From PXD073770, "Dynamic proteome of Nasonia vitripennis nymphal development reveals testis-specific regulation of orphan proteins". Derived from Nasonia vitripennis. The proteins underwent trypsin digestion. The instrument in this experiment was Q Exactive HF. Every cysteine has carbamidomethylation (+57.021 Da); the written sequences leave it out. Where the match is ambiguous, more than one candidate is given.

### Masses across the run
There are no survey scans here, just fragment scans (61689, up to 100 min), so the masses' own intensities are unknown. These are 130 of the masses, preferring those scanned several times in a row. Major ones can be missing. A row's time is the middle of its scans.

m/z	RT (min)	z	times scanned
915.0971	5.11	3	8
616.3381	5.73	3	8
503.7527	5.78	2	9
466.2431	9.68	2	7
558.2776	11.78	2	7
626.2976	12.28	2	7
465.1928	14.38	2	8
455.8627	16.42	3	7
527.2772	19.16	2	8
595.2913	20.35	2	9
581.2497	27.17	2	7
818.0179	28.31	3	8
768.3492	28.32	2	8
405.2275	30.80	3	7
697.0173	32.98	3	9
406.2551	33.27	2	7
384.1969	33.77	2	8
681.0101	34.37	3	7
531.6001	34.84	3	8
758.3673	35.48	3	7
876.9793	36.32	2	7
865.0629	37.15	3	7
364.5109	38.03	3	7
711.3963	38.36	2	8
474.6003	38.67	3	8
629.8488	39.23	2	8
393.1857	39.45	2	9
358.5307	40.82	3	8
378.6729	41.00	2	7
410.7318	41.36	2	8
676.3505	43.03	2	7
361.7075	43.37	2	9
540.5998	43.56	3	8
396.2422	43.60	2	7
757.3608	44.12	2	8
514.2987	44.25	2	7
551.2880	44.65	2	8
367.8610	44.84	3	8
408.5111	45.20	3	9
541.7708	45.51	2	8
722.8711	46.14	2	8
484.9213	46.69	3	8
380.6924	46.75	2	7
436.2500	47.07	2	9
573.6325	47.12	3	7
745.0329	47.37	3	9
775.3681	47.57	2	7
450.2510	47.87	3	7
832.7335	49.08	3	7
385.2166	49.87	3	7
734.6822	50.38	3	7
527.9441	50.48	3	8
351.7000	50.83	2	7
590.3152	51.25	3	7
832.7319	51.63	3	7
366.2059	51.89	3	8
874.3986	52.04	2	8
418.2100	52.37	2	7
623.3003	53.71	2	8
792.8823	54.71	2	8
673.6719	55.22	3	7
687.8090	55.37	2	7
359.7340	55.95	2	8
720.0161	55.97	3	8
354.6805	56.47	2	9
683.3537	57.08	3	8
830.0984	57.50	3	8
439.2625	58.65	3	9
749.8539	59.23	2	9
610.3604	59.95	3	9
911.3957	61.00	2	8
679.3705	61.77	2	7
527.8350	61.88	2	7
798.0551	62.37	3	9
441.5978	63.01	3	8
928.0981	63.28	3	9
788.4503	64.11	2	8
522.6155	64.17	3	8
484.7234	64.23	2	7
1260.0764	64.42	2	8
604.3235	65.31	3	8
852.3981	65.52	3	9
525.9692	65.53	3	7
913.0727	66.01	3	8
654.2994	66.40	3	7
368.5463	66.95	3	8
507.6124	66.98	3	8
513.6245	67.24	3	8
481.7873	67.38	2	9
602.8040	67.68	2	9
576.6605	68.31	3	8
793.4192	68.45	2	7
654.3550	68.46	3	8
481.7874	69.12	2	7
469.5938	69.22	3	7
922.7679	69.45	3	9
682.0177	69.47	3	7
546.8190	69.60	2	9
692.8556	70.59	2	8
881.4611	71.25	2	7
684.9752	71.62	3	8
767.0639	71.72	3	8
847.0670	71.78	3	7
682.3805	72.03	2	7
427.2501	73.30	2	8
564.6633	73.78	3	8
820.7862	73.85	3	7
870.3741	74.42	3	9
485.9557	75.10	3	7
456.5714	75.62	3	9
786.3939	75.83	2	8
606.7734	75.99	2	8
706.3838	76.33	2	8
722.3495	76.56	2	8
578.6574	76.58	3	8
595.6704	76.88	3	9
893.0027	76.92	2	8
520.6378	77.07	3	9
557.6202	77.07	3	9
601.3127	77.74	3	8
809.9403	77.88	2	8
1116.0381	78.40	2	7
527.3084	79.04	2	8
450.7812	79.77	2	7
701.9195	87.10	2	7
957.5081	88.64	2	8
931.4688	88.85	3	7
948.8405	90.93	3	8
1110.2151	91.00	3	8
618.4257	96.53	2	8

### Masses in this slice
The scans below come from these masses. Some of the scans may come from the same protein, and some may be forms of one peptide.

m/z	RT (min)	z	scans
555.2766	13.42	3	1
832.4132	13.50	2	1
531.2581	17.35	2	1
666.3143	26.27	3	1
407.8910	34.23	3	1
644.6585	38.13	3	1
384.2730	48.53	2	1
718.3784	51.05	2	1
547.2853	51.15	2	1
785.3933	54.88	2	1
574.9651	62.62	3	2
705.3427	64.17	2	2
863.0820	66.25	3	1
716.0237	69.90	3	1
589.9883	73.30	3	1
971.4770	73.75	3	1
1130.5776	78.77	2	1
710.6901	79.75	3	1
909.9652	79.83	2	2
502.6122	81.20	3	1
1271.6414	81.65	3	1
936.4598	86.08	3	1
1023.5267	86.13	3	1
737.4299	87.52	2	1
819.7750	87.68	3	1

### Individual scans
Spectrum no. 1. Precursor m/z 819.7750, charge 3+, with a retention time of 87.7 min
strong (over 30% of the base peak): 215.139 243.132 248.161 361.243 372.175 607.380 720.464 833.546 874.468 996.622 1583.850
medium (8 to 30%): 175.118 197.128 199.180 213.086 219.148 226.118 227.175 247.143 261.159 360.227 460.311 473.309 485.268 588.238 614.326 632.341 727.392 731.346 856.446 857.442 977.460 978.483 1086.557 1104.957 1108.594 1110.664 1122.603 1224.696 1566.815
Annotated peaks:
mz,ion
248.161,y2+ +TK
361.243,y3+ +L
460.311,y4+ +V
607.380,y5+ +F
720.464,y6+ +I
833.546,y7+ +L
996.622,y8+ +Y
1110.664,y9+ +N
1224.696,y10+ +N
1583.850,y13+ +PDF
243.132,b2+ +LE
372.175,b3+ +E
485.268,b4+ +L
727.392,b6+ +NK
874.468,b7+ +F
1086.557,b9+ +PD
731.346,b12++ +FNN
1566.815,y13-NH3+
856.446,b7-H2O+
857.442,b7-NH3+
215.139,a2+
199.180,int(LI-CO)
213.086,int(PD)
219.148,int(FV-CO)
227.175,int(LI)
247.143,int(FV)
261.159,int(IF)
360.227,int(IFV)
473.309,int(LIFV)
588.238,int(PDFNN)
Peptide: LEELNKFPDFNNYLIFVLTK
Match confidence: 99%

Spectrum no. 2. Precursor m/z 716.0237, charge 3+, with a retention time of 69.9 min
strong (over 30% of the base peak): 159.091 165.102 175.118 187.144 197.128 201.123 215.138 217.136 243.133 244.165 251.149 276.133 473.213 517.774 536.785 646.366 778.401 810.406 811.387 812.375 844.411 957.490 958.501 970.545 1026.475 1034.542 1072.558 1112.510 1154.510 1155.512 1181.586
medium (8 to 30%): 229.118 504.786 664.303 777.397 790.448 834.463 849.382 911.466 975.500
Annotated peaks:
mz,ion
175.118,y1+ +R
790.448,y6+
1034.542,y8+ +PM(ox)
517.774,y8++
777.397,y13++
1112.510,b10+
970.545,y8-CH4SO+
Peptide: LGYVCPHDVAPM(ox)LQQFVR
Match confidence: 60%

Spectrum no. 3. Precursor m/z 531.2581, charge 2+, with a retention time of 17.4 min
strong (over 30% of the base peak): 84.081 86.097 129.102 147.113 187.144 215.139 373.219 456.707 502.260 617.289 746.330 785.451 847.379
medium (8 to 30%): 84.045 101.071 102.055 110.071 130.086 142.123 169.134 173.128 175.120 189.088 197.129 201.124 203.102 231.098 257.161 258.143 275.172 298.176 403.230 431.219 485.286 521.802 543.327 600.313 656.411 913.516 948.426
Annotated peaks:
mz,ion
175.120,y1+ +R
373.219,y3+ +PT
502.260,y4+ +E
617.289,y5+ +D
746.330,y6+ +E
847.379,y7+ +T
948.426,y8+ +T
215.139,b2+ +LT
197.129,b2-H2O+
298.176,b3-H2O+
187.144,a2+
203.102,int(TT)
231.098,int(TE)
84.045,immonium E-H2O
86.097,immonium L/I
102.055,immonium E
Peptide: LTTEDEPTR
Match confidence: 99%

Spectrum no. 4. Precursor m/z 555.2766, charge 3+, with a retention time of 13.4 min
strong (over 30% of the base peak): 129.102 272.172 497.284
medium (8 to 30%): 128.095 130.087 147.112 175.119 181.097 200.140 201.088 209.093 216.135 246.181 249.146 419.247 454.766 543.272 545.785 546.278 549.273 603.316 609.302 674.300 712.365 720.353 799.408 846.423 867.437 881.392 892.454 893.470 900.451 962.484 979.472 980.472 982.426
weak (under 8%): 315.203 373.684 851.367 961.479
Annotated peaks:
mz,ion
175.119,y1+ +R
272.172,y2+ +P
497.284,y4+ +PQ
249.146,y4++
799.408,y7+ +SSQ
900.451,y8+ +T
209.093,b2-NH3+
609.302,b6-H2O+
373.684,b7-H2O++
549.273,precursor-H2O+++
Peptide: QPSSLNHTSSQPQPR
Match confidence: 90%

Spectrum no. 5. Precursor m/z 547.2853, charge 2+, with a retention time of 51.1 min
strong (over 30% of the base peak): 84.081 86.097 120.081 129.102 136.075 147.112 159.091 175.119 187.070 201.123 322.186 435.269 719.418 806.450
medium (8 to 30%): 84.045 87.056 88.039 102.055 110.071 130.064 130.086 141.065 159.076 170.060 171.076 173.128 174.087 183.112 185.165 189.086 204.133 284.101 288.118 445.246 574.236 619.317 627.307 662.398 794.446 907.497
Annotated peaks:
mz,ion
175.119,y1+ +R
322.186,y2+ +F
435.269,y3+ +I
662.398,y5+ +NL
719.418,y6+ +G
806.450,y7+ +S
907.497,y8+ +T
187.070,b2+ +AD
288.118,b3+ +T
445.246,y8-H2O++
159.076,a2+
171.076,int(TS-H2O)
189.086,int(TS)
86.097,immonium L/I
87.056,immonium N
88.039,immonium D
120.081,immonium F
Peptide: ADTSGNLIFR
Match confidence: 99%

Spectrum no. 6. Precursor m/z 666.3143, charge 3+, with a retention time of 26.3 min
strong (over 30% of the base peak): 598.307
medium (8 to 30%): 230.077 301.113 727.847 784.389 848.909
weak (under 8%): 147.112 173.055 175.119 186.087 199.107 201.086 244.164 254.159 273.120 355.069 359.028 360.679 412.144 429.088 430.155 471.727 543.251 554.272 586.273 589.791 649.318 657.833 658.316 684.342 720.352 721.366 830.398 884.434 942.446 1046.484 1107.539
Annotated peaks:
mz,ion
175.119,y1+ +R
942.446,y8+
471.727,y8++
598.307,y10++ +PR
727.847,y13++ +SGD
784.389,y14++ +I
848.909,y15++ +E
884.434,y16++ +A
173.055,b2+ +DG
230.077,b3+ +G
301.113,b4+ +A
430.155,b5+ +E
589.791,y10-NH3++
412.144,b5-H2O+
273.120,a4+
186.087,int(GGA)
201.086,int(AE)
254.159,int(PR)
Peptide: DGGAEISGDPRPSHQFNGR
Match confidence: 99%

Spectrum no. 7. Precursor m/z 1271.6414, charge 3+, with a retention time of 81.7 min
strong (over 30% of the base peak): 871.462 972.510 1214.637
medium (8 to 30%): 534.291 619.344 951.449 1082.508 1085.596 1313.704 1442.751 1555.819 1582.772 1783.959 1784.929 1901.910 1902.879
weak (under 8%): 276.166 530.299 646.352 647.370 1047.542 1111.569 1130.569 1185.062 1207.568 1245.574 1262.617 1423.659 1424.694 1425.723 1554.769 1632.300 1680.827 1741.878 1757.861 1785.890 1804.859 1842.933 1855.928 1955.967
Annotated peaks:
mz,ion
646.352,y6+
871.462,y8+ +PQ
972.510,y9+ +T
1085.596,y10+ +L
1214.637,y11+ +E
1313.704,y12+ +V
1442.751,y13+ +E
1555.819,y14+ +L
1741.878,y16+ +GE
1855.928,y17+ +N
1130.569,y20++ +QYL
1582.772,y28++
1632.300,y29++ +V
647.370,b6+
1423.659,b13+
1955.967,b17+
534.291,y10-H2O++
1425.723,y13-NH3+
530.299,b5-H2O+
Peptide: IIASYVGENAEFEKQYLNGELEVELTPQGTLAER selected as M+2
Match confidence: 90%

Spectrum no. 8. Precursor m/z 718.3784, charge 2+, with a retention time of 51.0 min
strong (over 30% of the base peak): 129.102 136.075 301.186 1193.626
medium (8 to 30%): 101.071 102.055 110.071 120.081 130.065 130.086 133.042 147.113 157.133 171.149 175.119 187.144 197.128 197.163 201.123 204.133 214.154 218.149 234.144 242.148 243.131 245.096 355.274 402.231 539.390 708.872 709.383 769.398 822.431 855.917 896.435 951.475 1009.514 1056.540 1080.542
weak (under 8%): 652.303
Annotated peaks:
mz,ion
147.113,y1+ +K
204.133,y2+ +G
301.186,y3+ +P
402.231,y4+ +T
822.431,y8+
951.475,y9+ +E
242.148,b2+ +QL
129.102,y1-H2O+
130.086,y1-NH3+
101.071,a1+
214.154,a2+
708.872,precursor-H2O++
201.123,int(VT)
243.131,int(LE)
102.055,immonium E
136.075,immonium Y
Peptide: QLLEETGYVTPGK selected as M+1
Match confidence: 99%

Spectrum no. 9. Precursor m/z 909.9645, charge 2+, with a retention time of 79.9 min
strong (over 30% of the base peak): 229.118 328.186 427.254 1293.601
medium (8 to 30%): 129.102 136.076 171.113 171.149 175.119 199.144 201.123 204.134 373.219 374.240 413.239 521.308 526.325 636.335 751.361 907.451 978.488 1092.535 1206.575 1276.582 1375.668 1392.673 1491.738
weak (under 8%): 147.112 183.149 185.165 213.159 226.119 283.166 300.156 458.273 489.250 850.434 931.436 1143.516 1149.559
Annotated peaks:
mz,ion
147.112,y1+ +K
204.134,y2+ +G
374.240,y4+ +GL
521.308,y5+ +F
636.335,y6+ +D
751.361,y7+ +D
850.434,y8+ +V
907.451,y9+ +G
978.488,y10+ +A
1092.535,y11+ +N
1206.575,y12+ +N
1293.601,y13+ +S
1392.673,y14+ +V
1491.738,y15+ +V
229.118,b2+ +DL
328.186,b3+ +V
427.254,b4+ +V
526.325,b5+ +V
129.102,y1-H2O+
1276.582,y13-NH3+
201.123,a2+
171.113,int(GL)
171.149,int(VV-CO)
185.165,int(LV-CO)
199.144,int(VV)
213.159,int(LV)
Peptide: DLVVVSNNAGVDDFGLGK
Match confidence: 99%

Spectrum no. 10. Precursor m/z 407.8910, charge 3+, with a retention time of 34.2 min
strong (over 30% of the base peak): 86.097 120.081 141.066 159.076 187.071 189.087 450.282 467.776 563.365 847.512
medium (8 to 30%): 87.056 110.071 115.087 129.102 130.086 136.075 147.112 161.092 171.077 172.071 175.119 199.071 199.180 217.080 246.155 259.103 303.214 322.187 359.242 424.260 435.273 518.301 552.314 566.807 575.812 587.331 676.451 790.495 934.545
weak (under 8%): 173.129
Against scan 5, the neutral mass is about 128.10 Da heavier. Shared peaks include scan 5's b2+. Moved by the same mass: that scan's y1+ to 303.214 (y2+ here), y2+ to 450.282 (y3+ here), y3+ to 563.365 (y4+ here), y5+ to 790.495 (y6+ here), y6+ to 847.512 (y7+ here).
Annotated peaks:
mz,ion
147.112,y1+ +K
303.214,y2+ +R
450.282,y3+ +F
563.365,y4+ +I
676.451,y5+ +L
790.495,y6+ +N
847.512,y7+ +G
424.260,y7++
934.545,y8+ +S
467.776,y8++
518.301,y9++ +T
575.812,y10++ +D
187.071,b2+ +AD
129.102,y1-H2O+
130.086,y1-NH3+
566.807,y10-H2O++
159.076,a2+
161.092,int(TS-CO)
171.077,int(TS-H2O)
172.071,int(GN)
189.087,int(TS)
199.071,int(DT-H2O)
217.080,int(DT)
259.103,int(SGN)
86.097,immonium L/I
87.056,immonium N
120.081,immonium F
Peptide: ADTSGNLIFRK
Match confidence: 99%

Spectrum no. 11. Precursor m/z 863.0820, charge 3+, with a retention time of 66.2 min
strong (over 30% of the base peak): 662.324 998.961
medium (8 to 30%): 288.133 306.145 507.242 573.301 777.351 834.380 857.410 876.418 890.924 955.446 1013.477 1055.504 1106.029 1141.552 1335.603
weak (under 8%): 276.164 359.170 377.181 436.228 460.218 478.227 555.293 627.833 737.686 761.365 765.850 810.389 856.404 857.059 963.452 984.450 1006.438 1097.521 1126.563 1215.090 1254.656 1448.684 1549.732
Annotated peaks:
mz,ion
856.404,y8+
984.450,y10+ +GA
1055.504,y11+ +A
1126.563,y12+ +A
1254.656,y13+ +K
627.833,y13++
460.218,b9++
857.410,precursor-NH3+++
Peptide: SDSTDTIKAVGEEKAAGAAAQPPGCR
Match confidence: 60%

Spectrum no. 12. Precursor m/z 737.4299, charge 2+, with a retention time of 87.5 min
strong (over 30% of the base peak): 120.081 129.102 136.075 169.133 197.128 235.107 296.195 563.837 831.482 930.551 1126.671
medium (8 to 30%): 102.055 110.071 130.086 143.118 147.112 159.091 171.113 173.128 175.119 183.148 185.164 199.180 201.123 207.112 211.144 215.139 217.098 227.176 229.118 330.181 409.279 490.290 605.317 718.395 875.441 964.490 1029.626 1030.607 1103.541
Annotated peaks:
mz,ion
147.112,y1+ +K
490.290,y4+ +ETL
605.317,y5+ +D
718.395,y6+ +L
831.482,y7+ +L
930.551,y8+ +V
1029.626,y9+ +V
1126.671,y10+ +P
563.837,y10++
235.107,b2+ +FS
129.102,y1-H2O+
130.086,y1-NH3+
217.098,b2-H2O+
330.181,b3-H2O+
207.112,a2+
169.133,int(PV-CO)
173.128,int(SL-CO)
183.148,int(LP-CO)
197.128,int(PV)
199.180,int(LL-CO)
201.123,int(SL)
211.144,int(LP)
215.139,int(TL)
227.176,int(LL)
229.118,int(LD)
296.195,int(PVV)
409.279,int(LPVV)
102.055,immonium E
120.081,immonium F
Peptide: FSLPVVLLDETLK
Match confidence: 99%

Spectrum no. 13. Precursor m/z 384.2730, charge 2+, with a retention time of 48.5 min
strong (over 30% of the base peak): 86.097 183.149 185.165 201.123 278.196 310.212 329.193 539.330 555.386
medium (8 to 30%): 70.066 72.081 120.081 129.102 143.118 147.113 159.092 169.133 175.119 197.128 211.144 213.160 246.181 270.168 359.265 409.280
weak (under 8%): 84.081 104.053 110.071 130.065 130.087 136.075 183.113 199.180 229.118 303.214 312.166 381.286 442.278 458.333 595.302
Annotated peaks:
mz,ion
147.113,y1+ +K
246.181,y2+ +V
359.265,y3+ +L
458.333,y4+ +V
555.386,y5+ +P
278.196,y5++
213.160,b2+ +LV
310.212,b3+ +P
409.280,b4+ +V
129.102,y1-H2O+
130.087,y1-NH3+
185.165,a2+
381.286,a4+
169.133,int(VP-CO)
197.128,int(VP)
70.066,immonium P
72.081,immonium V
84.081,immonium K-NH3
86.097,immonium L/I
Peptide: LVPVLVK
Match confidence: 99%

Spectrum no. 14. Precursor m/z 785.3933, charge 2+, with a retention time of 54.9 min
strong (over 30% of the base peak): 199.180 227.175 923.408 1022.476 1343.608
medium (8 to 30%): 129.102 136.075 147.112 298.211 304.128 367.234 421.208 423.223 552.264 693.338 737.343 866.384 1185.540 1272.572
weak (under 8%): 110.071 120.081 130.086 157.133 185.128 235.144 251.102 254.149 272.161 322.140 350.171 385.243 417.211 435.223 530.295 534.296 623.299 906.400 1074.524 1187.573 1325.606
Annotated peaks:
mz,ion
147.112,y1+ +K
423.223,y3+ +FE
552.264,y4+ +E
623.299,y5+ +A
737.343,y6+ +N
866.384,y7+ +E
923.408,y8+ +G
1022.476,y9+ +V
1185.540,y10+ +Y
1272.572,y11+ +S
1343.608,y12+ +A
227.175,b2+ +II
298.211,b3+ +A
385.243,b4+ +S
129.102,y1-H2O+
130.086,y1-NH3+
1325.606,y12-H2O+
367.234,b4-H2O+
530.295,b5-H2O+
199.180,a2+
157.133,int(IA-CO)
185.128,int(IA)
251.102,int(SY)
254.149,int(IAS-H2O)
272.161,int(IAS)
304.128,int(ASY-H2O)
322.140,int(ASY)
350.171,int(SYV)
421.208,int(ASYV)
435.223,int(IASY)
120.081,immonium F
136.075,immonium Y
Peptide: IIASYVGENAEFEK
Match confidence: 99%

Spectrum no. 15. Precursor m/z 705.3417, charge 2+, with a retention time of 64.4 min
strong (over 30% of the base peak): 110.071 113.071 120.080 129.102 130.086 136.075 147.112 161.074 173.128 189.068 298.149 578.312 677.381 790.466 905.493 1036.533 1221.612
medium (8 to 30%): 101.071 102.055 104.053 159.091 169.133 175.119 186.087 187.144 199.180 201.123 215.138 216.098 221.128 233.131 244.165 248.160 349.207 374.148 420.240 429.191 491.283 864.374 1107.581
Annotated peaks:
mz,ion
147.112,y1+ +K
248.160,y2+ +T
349.207,y3+ +T
420.240,y4+ +A
491.283,y5+ +A
578.312,y6+ +S
677.381,y7+ +V
790.466,y8+ +L
905.493,y9+ +D
1036.533,y10+ +M
1221.612,y13+ +GGA
189.068,b2+ +GM
374.148,b5+ +GGA
129.102,y1-H2O+
130.086,y1-NH3+
161.074,a2+
186.087,int(GGA)
104.053,immonium M
Peptide: GMGGAMDLVSAATTK
Match confidence: 99%

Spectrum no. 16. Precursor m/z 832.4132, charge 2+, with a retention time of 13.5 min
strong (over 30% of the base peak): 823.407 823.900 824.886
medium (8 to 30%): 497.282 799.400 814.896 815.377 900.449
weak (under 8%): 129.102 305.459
Same neutral mass as scan 4, in a different charge state and at about the same time. The peaks in common include scan 4's y4+, y7+ and y8+.
Annotated peaks:
mz,ion
497.282,y4+
799.400,y7+ +SSQ
900.449,y8+ +T
823.407,precursor-H2O++
823.900,precursor-NH3++
Peptide: QPSSLNHTSSQPQPR
Match confidence: 60%

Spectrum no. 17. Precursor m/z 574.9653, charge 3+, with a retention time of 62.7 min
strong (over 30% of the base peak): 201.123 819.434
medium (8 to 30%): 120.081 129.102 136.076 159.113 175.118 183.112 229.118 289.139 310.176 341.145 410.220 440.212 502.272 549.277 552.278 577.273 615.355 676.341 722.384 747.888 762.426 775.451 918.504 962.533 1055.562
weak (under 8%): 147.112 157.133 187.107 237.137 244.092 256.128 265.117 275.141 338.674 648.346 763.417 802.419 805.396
Annotated peaks:
mz,ion
175.118,y1+ +R
552.278,y4+ +YVD
722.384,y6+ +GI
819.434,y7+ +P
410.220,y7++
918.504,y8+ +V
1055.562,y9+ +H
747.888,y13++
229.118,b2+ +ID
201.123,a2+
237.137,int(VH)
244.092,int(DQ)
341.145,int(PDQ)
440.212,int(PDQV)
577.273,int(PDQVH)
676.341,int(PDQVHV)
136.076,immonium Y
Peptide: IDPDQVHVPGIYVDR
Match confidence: 99%

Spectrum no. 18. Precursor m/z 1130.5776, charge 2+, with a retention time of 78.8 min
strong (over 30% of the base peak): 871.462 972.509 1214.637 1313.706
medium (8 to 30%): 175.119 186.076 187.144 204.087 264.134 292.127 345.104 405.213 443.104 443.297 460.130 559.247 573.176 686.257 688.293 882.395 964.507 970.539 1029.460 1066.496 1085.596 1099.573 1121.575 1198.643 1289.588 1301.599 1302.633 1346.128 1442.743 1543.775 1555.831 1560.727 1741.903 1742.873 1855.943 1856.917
Annotated peaks:
mz,ion
175.119,y1+ +R
871.462,y8+
972.509,y9+ +T
1085.596,y10+ +L
1214.637,y11+ +E
1313.706,y12+ +V
1442.743,y13+ +E
1555.831,y14+ +L
1741.903,y16+ +GE
1855.943,y17+ +N
292.127,b2+ +QY
405.213,b3+ +L
559.247,b5-NH3+
688.293,b6-NH3+
264.134,a2+
1121.575,precursor-H2O++
Peptide: QYLNGELEVELTPQGTLAER
Match confidence: 99%

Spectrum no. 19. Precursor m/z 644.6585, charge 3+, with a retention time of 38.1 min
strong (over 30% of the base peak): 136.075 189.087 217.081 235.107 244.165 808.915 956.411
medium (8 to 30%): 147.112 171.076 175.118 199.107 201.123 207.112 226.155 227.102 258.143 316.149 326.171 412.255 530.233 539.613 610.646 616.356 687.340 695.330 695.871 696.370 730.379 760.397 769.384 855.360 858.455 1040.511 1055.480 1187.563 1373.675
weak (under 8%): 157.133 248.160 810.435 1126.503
Annotated peaks:
mz,ion
147.112,y1+ +K
244.165,y2+ +P
412.255,y4+ +PA
695.871,y12++
808.915,y14++ +PE
539.613,y14+++
858.455,y15++ +V
217.081,b2+ +SE
316.149,b3+ +V
226.155,y2-H2O+
189.087,a2+
199.107,int(PE-CO)
227.102,int(PE)
258.143,int(EK)
326.171,int(EVP)
696.370,y12++ 13C
Peptide: SEVPEVENELEKHPAPK
Match confidence: 90%
Likely interfering peptide: YAVTCSQFDAK (2+, m/z 645.29): b2+ 235.107, y6+ 695.330, y7+ 855.360, y8+ 956.411, y9+ 1055.480

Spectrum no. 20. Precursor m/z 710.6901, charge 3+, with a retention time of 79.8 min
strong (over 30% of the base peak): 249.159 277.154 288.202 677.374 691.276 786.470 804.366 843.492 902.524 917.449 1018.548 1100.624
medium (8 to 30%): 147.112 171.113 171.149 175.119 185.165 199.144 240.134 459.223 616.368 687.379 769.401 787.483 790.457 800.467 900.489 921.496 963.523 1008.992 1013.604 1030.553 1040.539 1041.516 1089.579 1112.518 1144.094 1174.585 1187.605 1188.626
Annotated peaks:
mz,ion
175.119,y1+ +R
677.374,y5+
790.457,y6+ +L
921.496,y7+ +M
1018.548,y8+ +P
1089.579,y9+ +A
769.401,y13++
1008.992,y17++
171.113,b2+ +LG
1112.518,b10+
Peptide: LGYVCPHDVAPMLQQFVR
Match confidence: 99%
Likely interfering peptide: RM(ox)ANSDILISGLGGLGVEIAK (3+, m/z 710.73): y1+ 147.112, y6+ 616.368, y8+ 786.470, b7+ 804.366, y9+ 843.492, b8+ 917.449, y11+ 1013.604, y12+ 1100.624, b11+ 1174.585

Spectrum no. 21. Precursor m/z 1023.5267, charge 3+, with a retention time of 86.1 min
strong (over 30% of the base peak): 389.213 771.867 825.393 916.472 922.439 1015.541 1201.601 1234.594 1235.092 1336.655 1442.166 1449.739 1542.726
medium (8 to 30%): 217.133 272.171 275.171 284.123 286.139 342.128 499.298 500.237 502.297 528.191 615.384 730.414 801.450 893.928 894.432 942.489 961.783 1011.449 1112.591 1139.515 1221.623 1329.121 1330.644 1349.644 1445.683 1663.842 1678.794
Annotated peaks:
mz,ion
275.171,y3+ +AGK
389.213,y4+ +N
502.297,y5+ +I
615.384,y6+ +L
730.414,y7+ +D
801.450,y8+ +A
916.472,y9+ +D
1015.541,y10+ +V
1201.601,y12+ +GE
1330.644,y13+ +E
1445.683,y14+ +D
1542.726,y15+ +P
771.867,y15++
893.928,y17++ +PF
922.439,y18++ +G
942.489,b9+
1112.591,b11+ +LG
286.139,int(GEV)
342.128,int(PDE)
528.191,int(PDEGE)
894.432,y17++ 13C
Peptide: VTLQSENGILGLGPFPDEGEVDADLINAGK
Match confidence: 90%

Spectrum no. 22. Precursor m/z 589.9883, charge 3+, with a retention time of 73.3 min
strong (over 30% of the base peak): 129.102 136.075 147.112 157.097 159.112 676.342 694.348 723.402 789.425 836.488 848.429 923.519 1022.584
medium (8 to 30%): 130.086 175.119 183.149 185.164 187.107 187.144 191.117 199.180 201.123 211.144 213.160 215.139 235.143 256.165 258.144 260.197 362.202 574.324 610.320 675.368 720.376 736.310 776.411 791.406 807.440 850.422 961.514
Annotated peaks:
mz,ion
147.112,y1+ +K
362.202,y3+ +SQ
720.376,y6+ +MQV
791.406,y7+ +A
848.429,y8+ +G
961.514,y9+ +L
694.348,b7+
807.440,b8+ +I
129.102,y1-H2O+
130.086,y1-NH3+
258.144,y2-NH3+
676.342,b7-H2O+
789.425,b8-H2O+
Peptide: GGHIDLTILGAMQVSQK
Match confidence: 90%

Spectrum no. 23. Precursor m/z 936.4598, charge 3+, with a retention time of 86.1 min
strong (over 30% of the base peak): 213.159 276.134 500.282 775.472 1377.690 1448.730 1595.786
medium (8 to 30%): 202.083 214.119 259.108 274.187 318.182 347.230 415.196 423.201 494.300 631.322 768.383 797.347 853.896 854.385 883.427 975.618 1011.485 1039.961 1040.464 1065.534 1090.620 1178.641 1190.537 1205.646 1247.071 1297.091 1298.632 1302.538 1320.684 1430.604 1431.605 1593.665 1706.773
Annotated peaks:
mz,ion
274.187,y2+ +VR
500.282,y4+ +PE
631.322,y5+ +M
768.383,y6+ +H
1302.538,y10+
1430.604,y11+ +Q
1593.665,y12+ +Y
1039.961,y16++
1247.071,y20++
213.159,b2+ +LV
415.196,int(VNSN)
1040.464,y16++ 13C
1431.605,y11+ 13C
Peptide: LVVNSNVMQLLYQCMQDHMPEVR selected as M+3
Match confidence: 55%
Next best: LVVNSN(deam)VMQLLYQCMQDHMPEVR selected as M+2, probability 30%; LVVNSNVMQ(deam)LLYQCMQDHMPEVR selected as M+2, probability 10%

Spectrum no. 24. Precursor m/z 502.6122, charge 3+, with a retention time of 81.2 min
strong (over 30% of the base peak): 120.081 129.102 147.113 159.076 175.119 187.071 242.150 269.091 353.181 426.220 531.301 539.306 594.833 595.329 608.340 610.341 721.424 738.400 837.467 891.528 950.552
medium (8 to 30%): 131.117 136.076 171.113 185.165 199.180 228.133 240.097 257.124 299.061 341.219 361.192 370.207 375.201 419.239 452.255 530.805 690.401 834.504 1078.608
Annotated peaks:
mz,ion
175.119,y1+ +R
426.220,y3+ +NH
539.306,y4+ +I
610.341,y5+ +A
738.400,y6+ +Q
837.467,y7+ +V
419.239,y7++
950.552,y8+ +L
1078.608,y9+ +Q
187.071,b2+ +DA
361.192,y6-NH3++
531.301,y9-NH3++
595.329,y10-NH3++
159.076,a2+
228.133,int(VQ)
242.150,int(LQ)
257.124,int(QQ)
341.219,int(QLV)
370.207,int(LQQ)
Peptide: DALQQLVQAINHR
Match confidence: 99%

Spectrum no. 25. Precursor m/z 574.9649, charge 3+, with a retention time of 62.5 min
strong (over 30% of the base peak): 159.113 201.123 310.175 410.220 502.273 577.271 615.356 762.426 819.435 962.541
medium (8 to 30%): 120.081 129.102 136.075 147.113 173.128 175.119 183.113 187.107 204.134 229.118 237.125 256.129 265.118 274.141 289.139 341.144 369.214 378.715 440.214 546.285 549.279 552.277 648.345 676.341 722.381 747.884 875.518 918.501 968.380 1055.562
The same precursor as scan 17 and at about the same time. Recurring here: that scan's y1+, y4+, y6+, y7+, y7++, y8+, y9+ and y13++.
Annotated peaks:
mz,ion
175.119,y1+ +R
552.277,y4+ +YVD
722.381,y6+ +GI
819.435,y7+ +P
410.220,y7++
918.501,y8+ +V
1055.562,y9+ +H
747.884,y13++
229.118,b2+ +ID
201.123,a2+
341.144,int(PDQ)
440.214,int(PDQV)
577.271,int(PDQVH)
676.341,int(PDQVHV)
136.075,immonium Y
Peptide: IDPDQVHVPGIYVDR
Match confidence: 99%

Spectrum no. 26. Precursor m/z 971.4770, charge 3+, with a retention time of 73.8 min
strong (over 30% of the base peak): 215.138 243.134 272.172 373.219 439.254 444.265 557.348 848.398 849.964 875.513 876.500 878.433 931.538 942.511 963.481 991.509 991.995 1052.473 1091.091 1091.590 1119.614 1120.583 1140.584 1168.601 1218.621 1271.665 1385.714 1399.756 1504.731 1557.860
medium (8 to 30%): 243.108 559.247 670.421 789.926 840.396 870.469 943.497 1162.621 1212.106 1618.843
Annotated peaks: no ion series assigned
Peptide: not identified

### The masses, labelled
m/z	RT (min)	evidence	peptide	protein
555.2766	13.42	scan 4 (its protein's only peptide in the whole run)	QPSSLNHTSSQPQPR	BCAS3 WD40 domain-containing protein (A0A7M7QA55) (rests on one peptide)
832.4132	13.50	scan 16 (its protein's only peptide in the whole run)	QPSSLNHTSSQPQPR (uncertain)	BCAS3 WD40 domain-containing protein (A0A7M7QA55), if the peptide is right (rests on one peptide)
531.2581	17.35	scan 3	LTTEDEPTR	Importin N-terminal domain-containing protein (A0A7M7GBH0)
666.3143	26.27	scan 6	DGGAEISGDPRPSHQFNGR	Succinyl-CoA:3-ketoacid-coenzyme A transferase (A0A7M7LMG6)
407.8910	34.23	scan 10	ADTSGNLIFRK	Succinyl-CoA:3-ketoacid-coenzyme A transferase (A0A7M7LMG6)
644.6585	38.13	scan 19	SEVPEVENELEKHPAPK	Succinyl-CoA:3-ketoacid-coenzyme A transferase (A0A7M7LMG6)
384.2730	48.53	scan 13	LVPVLVK	Importin N-terminal domain-containing protein (A0A7M7GBH0)
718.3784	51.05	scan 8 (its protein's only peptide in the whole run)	QLLEETGYVTPGK selected as M+1	Rho GTPase-activating protein 190 (A0A7M7PY54) (rests on one peptide)
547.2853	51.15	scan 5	ADTSGNLIFR	Succinyl-CoA:3-ketoacid-coenzyme A transferase (A0A7M7LMG6)
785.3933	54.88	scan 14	IIASYVGENAEFEK	Succinyl-CoA:3-ketoacid-coenzyme A transferase (A0A7M7LMG6)
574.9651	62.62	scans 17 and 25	IDPDQVHVPGIYVDR	Succinyl-CoA:3-ketoacid-coenzyme A transferase (A0A7M7LMG6)
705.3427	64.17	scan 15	GMGGAMDLVSAATTK	Succinyl-CoA:3-ketoacid-coenzyme A transferase (A0A7M7LMG6)
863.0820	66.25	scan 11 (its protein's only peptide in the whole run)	SDSTDTIKAVGEEKAAGAAAQPPGCR (uncertain)	Breast cancer anti-estrogen resistance protein 3 (A0A7M7G517), if the peptide is right (rests on one peptide)
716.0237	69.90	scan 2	LGYVCPHDVAPM(ox)LQQFVR (uncertain)	Importin N-terminal domain-containing protein (A0A7M7GBH0), if the peptide is right
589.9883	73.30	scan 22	GGHIDLTILGAMQVSQK	Succinyl-CoA:3-ketoacid-coenzyme A transferase (A0A7M7LMG6)
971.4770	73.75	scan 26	not assigned	-
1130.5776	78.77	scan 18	QYLNGELEVELTPQGTLAER	Succinyl-CoA:3-ketoacid-coenzyme A transferase (A0A7M7LMG6)
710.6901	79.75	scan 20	LGYVCPHDVAPMLQQFVR	Importin N-terminal domain-containing protein (A0A7M7GBH0)
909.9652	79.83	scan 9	DLVVVSNNAGVDDFGLGK	Succinyl-CoA:3-ketoacid-coenzyme A transferase (A0A7M7LMG6)
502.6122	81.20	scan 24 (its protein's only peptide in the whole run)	DALQQLVQAINHR	Rho GTPase-activating protein 190 (A0A7M7PY54) (rests on one peptide)
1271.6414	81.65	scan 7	IIASYVGENAEFEKQYLNGELEVELTPQGTLAER selected as M+2	Succinyl-CoA:3-ketoacid-coenzyme A transferase (A0A7M7LMG6)
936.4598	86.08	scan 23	LVVNSNVMQLLYQCMQDHMPEVR selected as M+3 (uncertain)	Importin N-terminal domain-containing protein (A0A7M7GBH0)
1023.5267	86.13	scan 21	VTLQSENGILGLGPFPDEGEVDADLINAGK	Succinyl-CoA:3-ketoacid-coenzyme A transferase (A0A7M7LMG6)
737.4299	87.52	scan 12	FSLPVVLLDETLK	Calcium-transporting ATPase (A0A7M7T782)
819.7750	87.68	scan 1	LEELNKFPDFNNYLIFVLTK	Importin N-terminal domain-containing protein (A0A7M7GBH0)

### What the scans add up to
- Scans 1, 3, 13, 20 and 23: 5 peptides of Importin N-terminal domain-containing protein (A0A7M7GBH0). These scans cover residues 37-65, 300-306, 669-691 and 785-802 of its 897 residues. Scan 2 may belong here too.
- Scans 5, 6, 7, 9, 10, 14, 15, 17, 18, 19, 21, 22 and 25: 12 peptides of Succinyl-CoA:3-ketoacid-coenzyme A transferase (A0A7M7LMG6). These scans cover residues 39-55, 102-119, 129-162, 195-213, 233-243, 272-286, 355-384, 407-423 and 438-452 of its 541 residues.
- Scans 8 and 24: 2 peptides of Rho GTPase-activating protein 190 (A0A7M7PY54). These scans cover residues 443-455 and 761-773 of its 1710 residues.